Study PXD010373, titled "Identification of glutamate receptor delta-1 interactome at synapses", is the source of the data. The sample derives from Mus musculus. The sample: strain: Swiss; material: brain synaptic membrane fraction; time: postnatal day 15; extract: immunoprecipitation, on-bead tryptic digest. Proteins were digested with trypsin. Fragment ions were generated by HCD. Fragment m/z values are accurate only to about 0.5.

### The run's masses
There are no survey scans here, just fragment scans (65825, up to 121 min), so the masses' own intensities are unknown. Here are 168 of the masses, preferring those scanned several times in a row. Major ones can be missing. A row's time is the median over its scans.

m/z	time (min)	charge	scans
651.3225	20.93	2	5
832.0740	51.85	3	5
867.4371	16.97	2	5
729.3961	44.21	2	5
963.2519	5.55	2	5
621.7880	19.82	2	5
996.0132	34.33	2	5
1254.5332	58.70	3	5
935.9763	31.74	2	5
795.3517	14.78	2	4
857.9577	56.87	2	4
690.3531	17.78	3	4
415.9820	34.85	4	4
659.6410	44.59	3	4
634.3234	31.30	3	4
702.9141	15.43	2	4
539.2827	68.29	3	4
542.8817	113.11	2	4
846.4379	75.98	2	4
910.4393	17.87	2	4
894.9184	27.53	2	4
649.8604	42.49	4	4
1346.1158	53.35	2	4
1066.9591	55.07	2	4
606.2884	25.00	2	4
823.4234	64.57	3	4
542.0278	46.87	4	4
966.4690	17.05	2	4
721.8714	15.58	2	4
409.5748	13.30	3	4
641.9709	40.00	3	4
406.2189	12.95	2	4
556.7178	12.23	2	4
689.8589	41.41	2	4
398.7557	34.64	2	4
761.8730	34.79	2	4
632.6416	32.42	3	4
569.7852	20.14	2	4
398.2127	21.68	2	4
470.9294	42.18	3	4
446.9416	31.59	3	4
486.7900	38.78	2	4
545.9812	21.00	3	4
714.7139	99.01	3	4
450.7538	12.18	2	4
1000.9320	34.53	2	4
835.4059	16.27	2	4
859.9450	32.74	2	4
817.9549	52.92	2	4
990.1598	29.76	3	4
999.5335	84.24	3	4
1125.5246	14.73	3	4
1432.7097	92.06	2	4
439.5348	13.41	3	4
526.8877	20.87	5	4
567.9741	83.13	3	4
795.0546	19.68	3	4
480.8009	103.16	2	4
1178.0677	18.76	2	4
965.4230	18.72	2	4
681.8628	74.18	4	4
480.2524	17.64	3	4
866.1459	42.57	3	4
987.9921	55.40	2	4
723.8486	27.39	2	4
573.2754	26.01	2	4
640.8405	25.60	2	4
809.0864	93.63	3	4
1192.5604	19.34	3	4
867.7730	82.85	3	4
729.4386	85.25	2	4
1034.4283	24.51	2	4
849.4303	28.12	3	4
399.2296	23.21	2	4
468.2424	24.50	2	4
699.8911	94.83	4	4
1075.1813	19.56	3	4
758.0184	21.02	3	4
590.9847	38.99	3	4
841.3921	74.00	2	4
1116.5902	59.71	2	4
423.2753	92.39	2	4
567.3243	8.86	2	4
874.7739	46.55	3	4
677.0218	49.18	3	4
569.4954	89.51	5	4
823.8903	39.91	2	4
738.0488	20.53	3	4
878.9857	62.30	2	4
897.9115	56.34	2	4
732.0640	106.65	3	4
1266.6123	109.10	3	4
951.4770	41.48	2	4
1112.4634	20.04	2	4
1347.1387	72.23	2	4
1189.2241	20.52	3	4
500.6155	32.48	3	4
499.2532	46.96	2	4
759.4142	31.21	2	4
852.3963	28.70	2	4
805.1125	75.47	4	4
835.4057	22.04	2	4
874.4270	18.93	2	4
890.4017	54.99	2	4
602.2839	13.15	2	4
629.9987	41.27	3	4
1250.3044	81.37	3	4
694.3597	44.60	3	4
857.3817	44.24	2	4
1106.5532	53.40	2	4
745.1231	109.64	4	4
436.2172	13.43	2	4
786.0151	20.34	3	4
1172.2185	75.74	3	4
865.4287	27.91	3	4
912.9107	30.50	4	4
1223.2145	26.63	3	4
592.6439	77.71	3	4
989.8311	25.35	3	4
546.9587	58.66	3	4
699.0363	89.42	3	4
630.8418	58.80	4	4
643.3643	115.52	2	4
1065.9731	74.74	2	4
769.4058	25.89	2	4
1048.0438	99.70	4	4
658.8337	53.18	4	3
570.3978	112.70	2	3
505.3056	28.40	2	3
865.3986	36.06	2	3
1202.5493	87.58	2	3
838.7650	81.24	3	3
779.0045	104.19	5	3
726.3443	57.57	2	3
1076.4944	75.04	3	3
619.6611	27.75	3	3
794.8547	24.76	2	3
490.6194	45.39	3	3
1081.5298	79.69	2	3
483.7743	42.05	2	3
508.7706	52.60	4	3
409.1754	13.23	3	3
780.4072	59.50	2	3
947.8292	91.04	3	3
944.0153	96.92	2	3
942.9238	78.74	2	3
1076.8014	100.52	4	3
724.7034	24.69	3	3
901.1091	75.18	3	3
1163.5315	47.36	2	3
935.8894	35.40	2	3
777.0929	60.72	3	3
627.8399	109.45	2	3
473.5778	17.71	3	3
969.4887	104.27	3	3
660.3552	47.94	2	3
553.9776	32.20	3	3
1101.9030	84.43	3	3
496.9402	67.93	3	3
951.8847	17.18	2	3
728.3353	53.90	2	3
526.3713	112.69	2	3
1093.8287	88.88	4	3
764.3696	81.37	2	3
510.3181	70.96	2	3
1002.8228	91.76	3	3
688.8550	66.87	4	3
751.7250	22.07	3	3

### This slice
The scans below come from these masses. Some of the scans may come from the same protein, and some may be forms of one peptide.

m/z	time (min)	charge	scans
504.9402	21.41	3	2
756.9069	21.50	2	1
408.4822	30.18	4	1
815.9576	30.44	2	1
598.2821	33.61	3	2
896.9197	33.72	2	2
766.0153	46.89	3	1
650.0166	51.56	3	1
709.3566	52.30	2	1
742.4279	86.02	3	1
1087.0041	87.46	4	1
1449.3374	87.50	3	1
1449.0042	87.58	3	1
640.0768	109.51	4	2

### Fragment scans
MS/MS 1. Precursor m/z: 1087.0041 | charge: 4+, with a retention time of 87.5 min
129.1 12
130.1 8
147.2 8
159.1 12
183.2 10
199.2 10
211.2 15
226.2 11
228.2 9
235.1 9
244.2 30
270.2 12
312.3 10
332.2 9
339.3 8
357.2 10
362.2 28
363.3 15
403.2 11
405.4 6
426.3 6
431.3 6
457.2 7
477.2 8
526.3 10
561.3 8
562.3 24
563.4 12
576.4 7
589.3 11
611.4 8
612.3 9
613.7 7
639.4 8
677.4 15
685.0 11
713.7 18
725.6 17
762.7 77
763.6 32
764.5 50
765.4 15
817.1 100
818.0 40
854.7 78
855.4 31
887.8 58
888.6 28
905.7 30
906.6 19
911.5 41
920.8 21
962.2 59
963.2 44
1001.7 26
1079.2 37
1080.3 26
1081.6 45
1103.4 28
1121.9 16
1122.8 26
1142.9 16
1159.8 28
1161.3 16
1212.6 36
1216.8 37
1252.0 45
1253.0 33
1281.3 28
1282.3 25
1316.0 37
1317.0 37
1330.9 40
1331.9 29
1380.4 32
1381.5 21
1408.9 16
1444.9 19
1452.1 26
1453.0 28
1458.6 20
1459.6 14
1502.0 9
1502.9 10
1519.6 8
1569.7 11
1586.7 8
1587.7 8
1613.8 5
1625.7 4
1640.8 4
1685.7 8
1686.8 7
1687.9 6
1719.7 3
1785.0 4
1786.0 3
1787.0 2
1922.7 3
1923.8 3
Shortlist:
  ASEDWWEGRHNGVDGLIPHQYIVVQDMDDAFSDSLSQK: high, 99%
Fragment assignments: y1-H2O = 129.1, y1 = 147.2, b3-H2O = 270.2, y6²⁺ = 339.3, y3 = 362.2, b4 = 403.2, y4-H2O = 457.2, a5 = 561.3, y5 = 562.3, y5 M+1 = 563.4, b5 = 589.3, y6 = 677.4, b11²⁺ = 685.0, b12²⁺ = 713.7, b20³⁺ or b13²⁺ = 762.7, y7 = 764.5, y7 M+1 = 765.4, b21³⁺ = 817.1, b22³⁺ = 854.7, b23³⁺ = 887.8, b16²⁺ = 905.7, y8 = 911.5, b24³⁺ = 920.8, b17²⁺ = 962.2, b26³⁺ or b18-H2O²⁺ = 1001.7, b19²⁺ = 1079.2, y11 = 1212.6, b22²⁺ = 1281.3, b23²⁺ = 1330.9, b24²⁺ = 1380.4, y13 = 1458.6, y13 M+1 = 1459.6, b26²⁺ = 1502.0, y14-NH3 = 1569.7, y14 = 1586.7, y14 M+1 = 1587.7, y15 = 1685.7, y15 M+1 = 1686.8, y16 = 1785.0

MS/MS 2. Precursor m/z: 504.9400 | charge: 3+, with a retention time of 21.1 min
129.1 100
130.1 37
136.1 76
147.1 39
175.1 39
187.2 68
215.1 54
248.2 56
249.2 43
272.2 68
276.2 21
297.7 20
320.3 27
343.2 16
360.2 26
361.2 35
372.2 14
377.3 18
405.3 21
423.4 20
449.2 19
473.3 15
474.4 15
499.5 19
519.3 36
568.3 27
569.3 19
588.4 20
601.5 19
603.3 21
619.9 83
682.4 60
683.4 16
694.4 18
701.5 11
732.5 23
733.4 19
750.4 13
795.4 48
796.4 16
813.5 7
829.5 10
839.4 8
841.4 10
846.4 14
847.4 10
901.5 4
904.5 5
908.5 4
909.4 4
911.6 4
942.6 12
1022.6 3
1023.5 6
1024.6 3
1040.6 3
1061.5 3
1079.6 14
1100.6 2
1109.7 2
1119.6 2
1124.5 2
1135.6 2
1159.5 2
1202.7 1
Shortlist:
  FKEYVNGSNLITK: high, 99%
Fragment assignments: y1-H2O = 129.1, imm Y = 136.1, y1 = 147.1, y2 = 248.2, b2 = 276.2, y3-H2O = 343.2, y3 = 361.2, a3 = 377.3, b3 = 405.3, y9²⁺ = 473.3, y4 = 474.4, b4 = 568.3, y5 = 588.4, y7 = 732.5, y8-NH3 = 829.5, y8 = 846.4, b8-NH3 = 908.5, b9-NH3 = 1022.6, b10-NH3 = 1135.6

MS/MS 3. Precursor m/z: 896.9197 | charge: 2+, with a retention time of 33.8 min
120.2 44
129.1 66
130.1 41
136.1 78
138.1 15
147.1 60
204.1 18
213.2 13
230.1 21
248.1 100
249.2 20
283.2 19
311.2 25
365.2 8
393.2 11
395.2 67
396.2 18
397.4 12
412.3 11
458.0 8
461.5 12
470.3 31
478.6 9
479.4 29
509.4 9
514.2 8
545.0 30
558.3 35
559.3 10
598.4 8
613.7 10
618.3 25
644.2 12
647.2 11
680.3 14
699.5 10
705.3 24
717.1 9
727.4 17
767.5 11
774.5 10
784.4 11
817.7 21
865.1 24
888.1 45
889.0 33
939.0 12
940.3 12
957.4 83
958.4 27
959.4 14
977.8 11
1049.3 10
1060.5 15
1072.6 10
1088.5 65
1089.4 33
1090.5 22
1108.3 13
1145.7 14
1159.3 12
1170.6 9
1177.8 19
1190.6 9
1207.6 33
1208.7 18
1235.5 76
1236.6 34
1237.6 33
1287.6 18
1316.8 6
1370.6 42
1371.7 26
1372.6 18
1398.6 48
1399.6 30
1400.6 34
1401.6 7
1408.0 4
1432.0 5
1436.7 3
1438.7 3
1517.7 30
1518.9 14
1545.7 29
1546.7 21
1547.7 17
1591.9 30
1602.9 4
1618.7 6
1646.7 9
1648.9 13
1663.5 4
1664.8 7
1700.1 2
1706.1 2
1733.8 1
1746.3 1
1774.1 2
Shortlist:
  RANQQETEMFYFTK: high, 99%
Fragment assignments: imm F = 120.2, a1 = 129.1, imm Y = 136.1, y1 = 147.1, y2-H2O = 230.1, y2 = 248.1, y3 = 395.2, y3 M+1 = 396.2, b4 = 470.3, b8²⁺ = 479.4, b9²⁺ = 545.0, y4 = 558.3, y4 M+1 = 559.3, b5 or y9²⁺ = 598.4, b10²⁺ = 618.3, y5 = 705.3, b6 = 727.4, y12-H2O²⁺ = 774.5, precursor-H2O²⁺ = 888.1, b8-NH3 = 940.3, b8 = 957.4, b8 M+1 = 958.4, a9 = 1060.5, b9 = 1088.5, b9 M+1 = 1089.4, b10 = 1235.5, b10 M+1 = 1236.6, b11 = 1398.6, b11 M+1 = 1399.6, b12 = 1545.7, b12 M+1 = 1546.7, b13 = 1646.7

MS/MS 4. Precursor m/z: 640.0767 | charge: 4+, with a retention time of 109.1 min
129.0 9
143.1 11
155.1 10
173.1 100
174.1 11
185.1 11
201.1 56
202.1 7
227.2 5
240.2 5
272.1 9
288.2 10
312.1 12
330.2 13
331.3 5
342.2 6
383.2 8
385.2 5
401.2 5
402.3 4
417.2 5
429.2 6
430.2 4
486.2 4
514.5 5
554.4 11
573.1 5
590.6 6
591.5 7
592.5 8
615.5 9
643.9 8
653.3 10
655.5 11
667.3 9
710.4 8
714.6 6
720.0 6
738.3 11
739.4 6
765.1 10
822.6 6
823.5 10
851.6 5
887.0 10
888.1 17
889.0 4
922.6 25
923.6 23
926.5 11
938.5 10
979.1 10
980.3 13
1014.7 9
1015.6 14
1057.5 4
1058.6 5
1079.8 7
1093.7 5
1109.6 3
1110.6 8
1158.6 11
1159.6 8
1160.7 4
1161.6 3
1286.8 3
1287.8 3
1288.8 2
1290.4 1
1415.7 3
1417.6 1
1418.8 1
Shortlist:
  SLEAEALAEDIEKTMSTALHELR: high, 99%
Fragment assignments: a2 = 173.1, b2 = 201.1, y2 = 288.2, b3-H2O = 312.1, b3 = 330.2, b4-H2O = 383.2, b4 = 401.2, y3 = 417.2, y4 = 554.4, y16³⁺ = 615.5, y11²⁺ = 643.9, y17³⁺ = 653.3, y5 = 667.3, y6 = 738.3, y6 M+1 = 739.4, y13²⁺ = 765.1, y15²⁺ = 887.0, y16²⁺ = 922.6, y8 = 926.5, y17²⁺ = 979.1, y18²⁺ = 1014.7, y9 = 1057.5, y10 = 1158.6, y10 M+1 = 1159.6, y12 = 1415.7

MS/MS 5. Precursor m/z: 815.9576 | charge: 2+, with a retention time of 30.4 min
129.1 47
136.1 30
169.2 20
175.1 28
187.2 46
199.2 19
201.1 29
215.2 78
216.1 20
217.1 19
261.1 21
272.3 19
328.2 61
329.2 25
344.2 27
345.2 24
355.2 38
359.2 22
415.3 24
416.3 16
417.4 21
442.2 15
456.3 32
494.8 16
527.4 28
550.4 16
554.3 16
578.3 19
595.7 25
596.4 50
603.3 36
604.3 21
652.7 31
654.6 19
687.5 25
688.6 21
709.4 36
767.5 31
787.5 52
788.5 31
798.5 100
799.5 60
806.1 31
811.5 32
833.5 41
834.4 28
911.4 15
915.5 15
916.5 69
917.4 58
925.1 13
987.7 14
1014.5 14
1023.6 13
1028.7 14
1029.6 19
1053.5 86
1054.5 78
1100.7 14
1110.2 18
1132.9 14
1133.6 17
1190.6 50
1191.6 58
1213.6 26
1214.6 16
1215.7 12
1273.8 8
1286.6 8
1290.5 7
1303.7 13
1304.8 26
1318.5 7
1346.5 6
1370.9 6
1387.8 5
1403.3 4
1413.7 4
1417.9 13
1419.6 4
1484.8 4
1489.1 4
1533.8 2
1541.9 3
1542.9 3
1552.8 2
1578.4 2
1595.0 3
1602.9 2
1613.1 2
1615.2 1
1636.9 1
Shortlist:
  TIIIHHEAIFPSPR: high, 99%
Fragment assignments: y1 = 175.1, a2 = 187.2, b2 = 215.2, y2 = 272.3, b3 = 328.2, y3 = 359.2, y4 = 456.3, y9²⁺ = 527.4, a5 = 550.4, b5 = 578.3, y10²⁺ = 595.7, y5 = 603.3, y11²⁺ = 652.7, a6 = 687.5, y7 = 787.5, y7 M+1 = 788.5, b8 = 915.5, y8 = 916.5, b9 = 1028.7, y9 = 1053.5, y10 = 1190.6, y11-NH3 = 1286.6, y11 = 1303.7

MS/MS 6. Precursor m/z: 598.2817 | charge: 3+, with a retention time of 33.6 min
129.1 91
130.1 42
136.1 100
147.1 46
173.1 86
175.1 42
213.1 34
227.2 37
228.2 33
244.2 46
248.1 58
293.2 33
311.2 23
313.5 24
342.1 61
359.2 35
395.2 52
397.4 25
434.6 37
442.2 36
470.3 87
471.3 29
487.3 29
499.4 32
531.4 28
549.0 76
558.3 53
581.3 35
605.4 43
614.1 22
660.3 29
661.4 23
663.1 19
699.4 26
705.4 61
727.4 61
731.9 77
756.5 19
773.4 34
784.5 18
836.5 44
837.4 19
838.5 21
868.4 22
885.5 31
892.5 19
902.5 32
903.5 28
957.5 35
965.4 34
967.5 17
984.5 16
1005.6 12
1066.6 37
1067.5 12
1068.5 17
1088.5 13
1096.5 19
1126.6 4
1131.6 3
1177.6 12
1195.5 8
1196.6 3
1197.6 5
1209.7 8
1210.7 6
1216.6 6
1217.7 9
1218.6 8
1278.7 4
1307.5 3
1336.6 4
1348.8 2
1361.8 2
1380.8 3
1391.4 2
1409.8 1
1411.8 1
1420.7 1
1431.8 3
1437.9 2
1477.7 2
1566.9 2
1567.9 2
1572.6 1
The same neutral mass as scan 3, in a different charge state and at about the same time. The peaks in common include scan 3's b6, b8, b9, y1, y2, y3, y4 and y5.
Shortlist:
  RANQQETEMFYFTK: high, 99%
Fragment assignments: a1 or y1-H2O = 129.1, imm Y = 136.1, y1 = 147.1, y2 = 248.1, b3 = 342.1, y3 = 395.2, b4 = 470.3, b4 M+1 = 471.3, y4 = 558.3, b5-NH3 = 581.3, a6 = 699.4, y5 = 705.4, b6 = 727.4, b12²⁺ = 773.4, y6 = 836.5, y6 M+1 = 837.4, b8 = 957.5, y7 = 965.4, y8 = 1066.6, y8 M+1 = 1067.5, b9 = 1088.5, y9 = 1195.5, y9 M+1 = 1196.6, b11-H2O = 1380.8

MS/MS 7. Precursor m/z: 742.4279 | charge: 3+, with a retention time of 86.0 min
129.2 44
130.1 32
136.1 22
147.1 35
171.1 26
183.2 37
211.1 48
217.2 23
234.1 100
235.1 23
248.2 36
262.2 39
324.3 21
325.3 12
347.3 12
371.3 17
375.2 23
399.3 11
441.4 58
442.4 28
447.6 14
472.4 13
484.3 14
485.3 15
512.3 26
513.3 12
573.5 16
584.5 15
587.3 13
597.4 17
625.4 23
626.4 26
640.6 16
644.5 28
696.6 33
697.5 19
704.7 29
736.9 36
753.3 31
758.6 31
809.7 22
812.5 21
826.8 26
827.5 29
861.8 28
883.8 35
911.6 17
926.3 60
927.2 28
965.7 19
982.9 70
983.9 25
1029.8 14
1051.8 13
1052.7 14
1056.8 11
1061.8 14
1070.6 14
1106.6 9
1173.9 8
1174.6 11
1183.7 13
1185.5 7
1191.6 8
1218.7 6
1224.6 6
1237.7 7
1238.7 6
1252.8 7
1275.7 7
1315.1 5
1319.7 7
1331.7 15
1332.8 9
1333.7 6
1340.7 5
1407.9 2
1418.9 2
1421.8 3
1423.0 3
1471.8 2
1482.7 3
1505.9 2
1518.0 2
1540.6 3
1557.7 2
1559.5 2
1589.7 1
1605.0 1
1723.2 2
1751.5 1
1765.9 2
Shortlist:
  NFIELVRETTAGHLALLVTK: high, 99%
Fragment assignments: y1-H2O = 129.2, y1 = 147.1, a2 = 234.1, y2 = 248.2, b2 = 262.2, y3 = 347.3, b3 = 375.2, y10²⁺ = 512.3, y5 = 573.5, y6-H2O = 626.4, y6 = 644.5, y19³⁺ = 704.7, b15²⁺ = 826.8, y16²⁺ = 861.8, b16²⁺ = 883.8, y17²⁺ = 926.3, y18²⁺ = 982.9, b10-H2O = 1185.5, y12 = 1224.6, b12 = 1331.7, b12 M+1 = 1332.8, b16 = 1765.9

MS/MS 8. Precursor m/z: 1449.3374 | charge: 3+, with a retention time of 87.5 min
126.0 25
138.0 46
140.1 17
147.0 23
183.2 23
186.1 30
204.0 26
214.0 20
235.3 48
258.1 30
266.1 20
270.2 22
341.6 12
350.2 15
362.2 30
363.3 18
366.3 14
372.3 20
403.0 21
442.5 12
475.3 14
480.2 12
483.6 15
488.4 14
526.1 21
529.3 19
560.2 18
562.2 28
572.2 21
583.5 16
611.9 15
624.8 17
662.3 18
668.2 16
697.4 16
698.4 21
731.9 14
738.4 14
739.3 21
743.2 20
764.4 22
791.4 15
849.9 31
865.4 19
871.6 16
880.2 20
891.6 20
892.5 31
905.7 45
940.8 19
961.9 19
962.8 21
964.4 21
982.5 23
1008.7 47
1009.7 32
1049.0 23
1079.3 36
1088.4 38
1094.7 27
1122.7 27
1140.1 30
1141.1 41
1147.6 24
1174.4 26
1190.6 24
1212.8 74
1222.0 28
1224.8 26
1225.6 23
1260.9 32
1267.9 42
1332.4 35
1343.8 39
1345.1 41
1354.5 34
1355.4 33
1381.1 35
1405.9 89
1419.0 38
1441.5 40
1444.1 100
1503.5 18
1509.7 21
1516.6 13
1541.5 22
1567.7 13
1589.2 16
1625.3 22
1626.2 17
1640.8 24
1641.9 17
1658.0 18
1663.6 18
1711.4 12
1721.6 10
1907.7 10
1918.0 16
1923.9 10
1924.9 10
Compared with scan 1, this peptide measures about 1.00 Da heavier. The peaks in common include that scan's y3, y7 and y11.
Shortlist:
  ASEDWWEGRHN[+0.9840]GVDGLIPHQYIVVQDMDDAFSDSLSQK: medium, 75%
  ASEDWWEGRHNGVDGLIPHQYIVVQDMDDAFSDSLSQK isolated at M+1: very low, 10%
Either deamidation, or the instrument picked a heavier isotope.
Fragment assignments, taking the likeliest candidate: b3-H2O = 270.2, y3 = 362.2, y4 = 475.3, y7 = 764.4, b17²⁺ = 962.8, y9 = 982.5, y11 = 1212.8, y12 = 1343.8, b24²⁺ = 1381.1, b28²⁺ = 1625.3, b14 = 1640.8, b14 M+1 = 1641.9, b17 = 1923.9, b17 M+1 = 1924.9

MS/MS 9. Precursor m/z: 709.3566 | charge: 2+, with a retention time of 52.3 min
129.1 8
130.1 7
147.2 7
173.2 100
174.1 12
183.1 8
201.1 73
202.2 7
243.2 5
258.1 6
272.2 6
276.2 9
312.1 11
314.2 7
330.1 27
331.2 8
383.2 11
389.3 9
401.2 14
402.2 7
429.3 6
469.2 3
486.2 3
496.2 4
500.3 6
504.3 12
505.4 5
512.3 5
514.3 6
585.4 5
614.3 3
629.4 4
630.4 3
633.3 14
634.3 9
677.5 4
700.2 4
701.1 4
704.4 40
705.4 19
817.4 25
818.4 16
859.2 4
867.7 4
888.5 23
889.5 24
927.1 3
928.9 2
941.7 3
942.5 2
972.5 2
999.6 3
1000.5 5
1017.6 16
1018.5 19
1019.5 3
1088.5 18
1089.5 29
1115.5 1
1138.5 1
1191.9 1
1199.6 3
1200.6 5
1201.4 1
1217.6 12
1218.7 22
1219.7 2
Relative to scan 4, the neutral mass is about 1139.58 Da lighter. Recurring here: that scan's b2, b3 and b4. Shifted by that mass: scan 4's y12 to 276.2 (y2 here).
Shortlist:
  SLEAEALAEDIEK: high, 99%
Fragment assignments: y1-H2O = 129.1, y1 = 147.2, a2 = 173.2, b2-H2O = 183.1, b2 = 201.1, y2-H2O = 258.1, y2 = 276.2, b3-H2O = 312.1, b3 = 330.1, b4-H2O = 383.2, y3 = 389.3, b4 = 401.2, y4-H2O = 486.2, y4 = 504.3, y4 M+1 = 505.4, b5-H2O = 512.3, y5 = 633.3, y6 = 704.4, y6 M+1 = 705.4, y7 = 817.4, y7 M+1 = 818.4, y8 = 888.5, y9-H2O = 999.6, y9-NH3 = 1000.5, y9 = 1017.6, y10 = 1088.5, y11-H2O = 1199.6, y11-NH3 = 1200.6, y11-NH3 M+1 = 1201.4, y11 = 1217.6

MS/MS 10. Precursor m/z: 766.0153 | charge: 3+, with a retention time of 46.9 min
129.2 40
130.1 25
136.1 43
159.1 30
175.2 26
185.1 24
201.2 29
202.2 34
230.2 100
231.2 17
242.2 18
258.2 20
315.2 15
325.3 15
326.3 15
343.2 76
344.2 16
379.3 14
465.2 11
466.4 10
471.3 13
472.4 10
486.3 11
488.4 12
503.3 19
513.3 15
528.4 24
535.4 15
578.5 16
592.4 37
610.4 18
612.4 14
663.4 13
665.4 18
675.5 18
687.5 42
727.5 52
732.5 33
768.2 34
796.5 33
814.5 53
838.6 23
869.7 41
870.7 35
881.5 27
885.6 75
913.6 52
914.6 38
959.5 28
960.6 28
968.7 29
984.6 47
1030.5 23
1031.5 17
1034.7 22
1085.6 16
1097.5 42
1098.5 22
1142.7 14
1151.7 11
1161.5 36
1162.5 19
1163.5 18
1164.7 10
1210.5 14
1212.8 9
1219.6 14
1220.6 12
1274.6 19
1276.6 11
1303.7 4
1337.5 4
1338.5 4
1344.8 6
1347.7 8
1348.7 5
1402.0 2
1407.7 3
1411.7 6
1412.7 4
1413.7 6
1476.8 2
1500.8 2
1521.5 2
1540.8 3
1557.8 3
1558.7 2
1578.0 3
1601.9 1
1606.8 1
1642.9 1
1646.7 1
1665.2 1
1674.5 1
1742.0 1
Shortlist:
  NDLQSPTEHISDYGFGGVM[+15.9949]GR: high, 99%
Fragment assignments: imm Y = 136.1, y1 = 175.2, a2 = 202.2, b2 = 230.2, a3 = 315.2, b3-H2O = 325.3, b3 = 343.2, y3 = 379.3, b4 or y13³⁺ = 471.3, y5 = 535.4, y6 = 592.4, y8 = 796.5, y16²⁺ = 869.7, b16²⁺ = 881.5, b8 = 885.6, y17²⁺ = 913.6, y9 = 959.5, y18-H2O²⁺ = 968.7, y11 = 1161.5, y11 M+1 = 1162.5, y12 = 1274.6, y13 = 1411.7, y13 M+1 = 1412.7, b13 = 1500.8, y14 = 1540.8, b14 = 1557.8, b14 M+1 = 1558.7

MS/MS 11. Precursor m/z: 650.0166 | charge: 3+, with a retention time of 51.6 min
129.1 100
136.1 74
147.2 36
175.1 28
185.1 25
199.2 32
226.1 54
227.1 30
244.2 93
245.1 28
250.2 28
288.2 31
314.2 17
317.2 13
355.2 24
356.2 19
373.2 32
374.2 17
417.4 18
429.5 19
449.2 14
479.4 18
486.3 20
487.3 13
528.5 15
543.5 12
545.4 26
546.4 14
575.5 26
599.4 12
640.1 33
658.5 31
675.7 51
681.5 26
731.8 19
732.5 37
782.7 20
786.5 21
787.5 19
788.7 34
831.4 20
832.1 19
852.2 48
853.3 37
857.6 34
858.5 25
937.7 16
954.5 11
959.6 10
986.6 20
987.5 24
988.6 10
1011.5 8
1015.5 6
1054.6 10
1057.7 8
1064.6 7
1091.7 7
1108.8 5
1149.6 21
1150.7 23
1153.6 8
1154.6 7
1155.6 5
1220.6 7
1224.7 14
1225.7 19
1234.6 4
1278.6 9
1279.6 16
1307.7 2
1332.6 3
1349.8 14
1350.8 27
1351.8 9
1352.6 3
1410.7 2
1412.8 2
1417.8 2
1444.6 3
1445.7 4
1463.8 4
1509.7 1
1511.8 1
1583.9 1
Shortlist:
  DKEIIAEYEAQIKEIR: high, 99%
Fragment assignments: imm Y = 136.1, y1 = 175.1, b2-H2O = 226.1, b2 = 244.2, y2 = 288.2, b3-H2O = 355.2, b3 = 373.2, y3 = 417.4, y7²⁺ = 429.5, b4 = 486.3, y4 = 545.4, y9²⁺ = 575.5, b5 = 599.4, y10²⁺ = 640.1, y5 = 658.5, y11²⁺ = 675.7, y12²⁺ = 731.8, y6 = 786.5, y13²⁺ = 788.7, y7 = 857.6, y8 = 986.6, b9 = 1091.7, y9 = 1149.6, y10 = 1278.6, y11-NH3 = 1332.6, y11 = 1349.8, y12-NH3 = 1445.7

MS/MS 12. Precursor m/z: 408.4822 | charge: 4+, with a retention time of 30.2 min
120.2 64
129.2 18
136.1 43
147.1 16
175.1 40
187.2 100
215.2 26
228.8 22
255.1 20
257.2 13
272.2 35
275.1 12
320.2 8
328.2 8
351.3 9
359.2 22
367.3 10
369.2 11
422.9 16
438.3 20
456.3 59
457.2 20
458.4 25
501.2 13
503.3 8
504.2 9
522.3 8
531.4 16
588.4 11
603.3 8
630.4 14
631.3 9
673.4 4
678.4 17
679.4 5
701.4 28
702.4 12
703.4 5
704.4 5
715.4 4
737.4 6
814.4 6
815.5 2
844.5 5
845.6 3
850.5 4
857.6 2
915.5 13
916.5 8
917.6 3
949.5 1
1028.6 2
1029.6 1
Same neutral mass as scan 5, at another charge and at about the same time. Shared peaks include scan 5's b3, b8, b9, y1, y2, y3, y4 and y5.
Shortlist:
  TIIIHHEAIFPSPR: high, 99%
Fragment assignments: imm F = 120.2, y1 = 175.1, a2 = 187.2, b2 = 215.2, y4²⁺ = 228.8, y2-NH3 = 255.1, y2 = 272.2, b3 = 328.2, y3 = 359.2, b7²⁺ = 422.9, y4-H2O = 438.3, y4 = 456.3, y4 M+1 = 457.2, b8²⁺ = 458.4, b10²⁺ = 588.4, y5 = 603.3, b6 = 715.4, b7 = 844.5, b7 M+1 = 845.6, b8 = 915.5, b9 = 1028.6, b9 M+1 = 1029.6

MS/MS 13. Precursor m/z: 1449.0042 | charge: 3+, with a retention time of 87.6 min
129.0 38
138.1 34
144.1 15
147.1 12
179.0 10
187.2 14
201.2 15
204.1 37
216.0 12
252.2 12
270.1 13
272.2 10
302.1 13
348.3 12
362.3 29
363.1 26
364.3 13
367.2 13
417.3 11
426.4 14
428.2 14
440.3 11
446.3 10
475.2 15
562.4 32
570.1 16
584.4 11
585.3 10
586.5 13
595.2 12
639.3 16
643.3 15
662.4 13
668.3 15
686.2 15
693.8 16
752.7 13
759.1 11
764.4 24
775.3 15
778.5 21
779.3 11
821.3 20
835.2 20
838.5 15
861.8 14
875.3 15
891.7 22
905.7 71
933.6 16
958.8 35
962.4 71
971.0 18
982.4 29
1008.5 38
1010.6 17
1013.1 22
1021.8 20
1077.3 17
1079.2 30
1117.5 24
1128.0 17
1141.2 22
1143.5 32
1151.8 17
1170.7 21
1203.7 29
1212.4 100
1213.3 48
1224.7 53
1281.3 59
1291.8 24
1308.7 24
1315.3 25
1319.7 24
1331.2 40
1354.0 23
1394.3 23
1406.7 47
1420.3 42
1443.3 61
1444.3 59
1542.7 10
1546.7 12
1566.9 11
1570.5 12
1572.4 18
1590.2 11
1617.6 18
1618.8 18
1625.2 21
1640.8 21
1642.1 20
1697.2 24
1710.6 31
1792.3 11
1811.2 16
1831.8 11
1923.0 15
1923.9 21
The same neutral mass as scan 1, at another charge and at about the same time. Recurring here: that scan's b16²⁺, b17²⁺, b19²⁺, b22²⁺, y1, y3, y5 and y7.
Shortlist:
  ASEDWWEGRHNGVDGLIPHQYIVVQDMDDAFSDSLSQK: high, 98%
Fragment assignments: y1-H2O = 129.0, y2²⁺ = 138.1, y1 = 147.1, b3-H2O = 270.1, y3 = 362.3, y4 = 475.2, y5 = 562.4, y7 = 764.4, b6 = 775.3, b16²⁺ = 905.7, b17²⁺ = 962.4, y9 = 982.4, b18²⁺ = 1010.6, b19²⁺ = 1079.2, b9 = 1117.5, b20²⁺ = 1143.5, y11 or y21²⁺ = 1212.4, b21²⁺ = 1224.7, b22²⁺ = 1281.3, y34³⁺ = 1315.3, y24²⁺ = 1354.0, precursor-H2O³⁺ = 1443.3, y28²⁺ = 1546.7, b17 = 1923.0, b17 M+1 = 1923.9

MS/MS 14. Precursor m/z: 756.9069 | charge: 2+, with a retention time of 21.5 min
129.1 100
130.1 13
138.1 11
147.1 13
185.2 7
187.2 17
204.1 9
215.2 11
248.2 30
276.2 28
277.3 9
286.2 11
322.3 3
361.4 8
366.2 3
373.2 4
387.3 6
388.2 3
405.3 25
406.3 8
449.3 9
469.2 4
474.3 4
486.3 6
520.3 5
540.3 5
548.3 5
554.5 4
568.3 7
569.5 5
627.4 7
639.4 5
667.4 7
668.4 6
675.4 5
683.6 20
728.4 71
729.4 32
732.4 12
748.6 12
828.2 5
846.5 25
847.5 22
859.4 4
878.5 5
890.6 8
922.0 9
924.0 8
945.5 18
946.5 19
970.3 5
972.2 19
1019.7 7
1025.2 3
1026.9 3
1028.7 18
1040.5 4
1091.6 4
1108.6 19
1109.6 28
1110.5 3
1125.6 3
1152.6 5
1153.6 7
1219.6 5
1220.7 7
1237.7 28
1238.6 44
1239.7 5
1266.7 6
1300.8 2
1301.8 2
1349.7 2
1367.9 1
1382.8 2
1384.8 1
The same neutral mass as scan 2, in a different charge state and at about the same time. The peaks in common include that scan's b2, b3, b4, y1, y3, y4, y7 and y8.
Shortlist:
  FKEYVNGSNLITK: high, 99%
Fragment assignments: y1-H2O = 129.1, y1 = 147.1, y2 or a2 = 248.2, b2 = 276.2, y3 = 361.4, b3-H2O = 387.3, b3 = 405.3, b3 M+1 = 406.3, y4 = 474.3, b9²⁺ = 520.3, a4 = 540.3, b4 = 568.3, a5 = 639.4, b5 = 667.4, y6 = 675.4, y12²⁺ = 683.6, y7 = 732.4, y8 = 846.5, y9 = 945.5, y10-NH3 = 1091.6, y10 = 1108.6, b10 = 1152.6, y11-H2O = 1219.6, y11-NH3 = 1220.7, y11 = 1237.7, b12-NH3 = 1349.7

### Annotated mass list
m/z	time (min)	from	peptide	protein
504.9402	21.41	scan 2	FKEYVNGSNLITK	Srgap3
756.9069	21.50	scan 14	FKEYVNGSNLITK	Srgap3
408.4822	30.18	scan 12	TIIIHHEAIFPSPR	Srgap3
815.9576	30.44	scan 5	TIIIHHEAIFPSPR	Srgap3
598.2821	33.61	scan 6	RANQQETEMFYFTK	Srgap3
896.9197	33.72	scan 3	RANQQETEMFYFTK	Srgap3
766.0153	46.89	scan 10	NDLQSPTEHISDYGFGGVM[+15.9949]GR	Srgap3
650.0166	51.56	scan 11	DKEIIAEYEAQIKEIR	Srgap3
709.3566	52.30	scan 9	SLEAEALAEDIEK	Srgap3
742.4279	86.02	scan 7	NFIELVRETTAGHLALLVTK	Slc12a5
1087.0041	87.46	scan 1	ASEDWWEGRHNGVDGLIPHQYIVVQDMDDAFSDSLSQK	Srgap3
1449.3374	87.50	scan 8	ASEDWWEGRHN[+0.9840]GVDGLIPHQYIVVQDMDDAFSDSLSQK (uncertain)	Srgap3
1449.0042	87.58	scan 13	ASEDWWEGRHNGVDGLIPHQYIVVQDMDDAFSDSLSQK	Srgap3
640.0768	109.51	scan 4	SLEAEALAEDIEKTMSTALHELR	Srgap3

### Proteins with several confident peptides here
- Scans 1, 2, 3, 4, 5, 6, 8, 9, 10, 11, 12, 13 and 14: 8 peptides of SLIT-ROBO Rho GTPase-activating protein 3 (Srgap3, Q812A2). These scans cover residues 10-25, 429-455, 685-698, 777-814, 833-853 and 954-976 of its 1099 residues.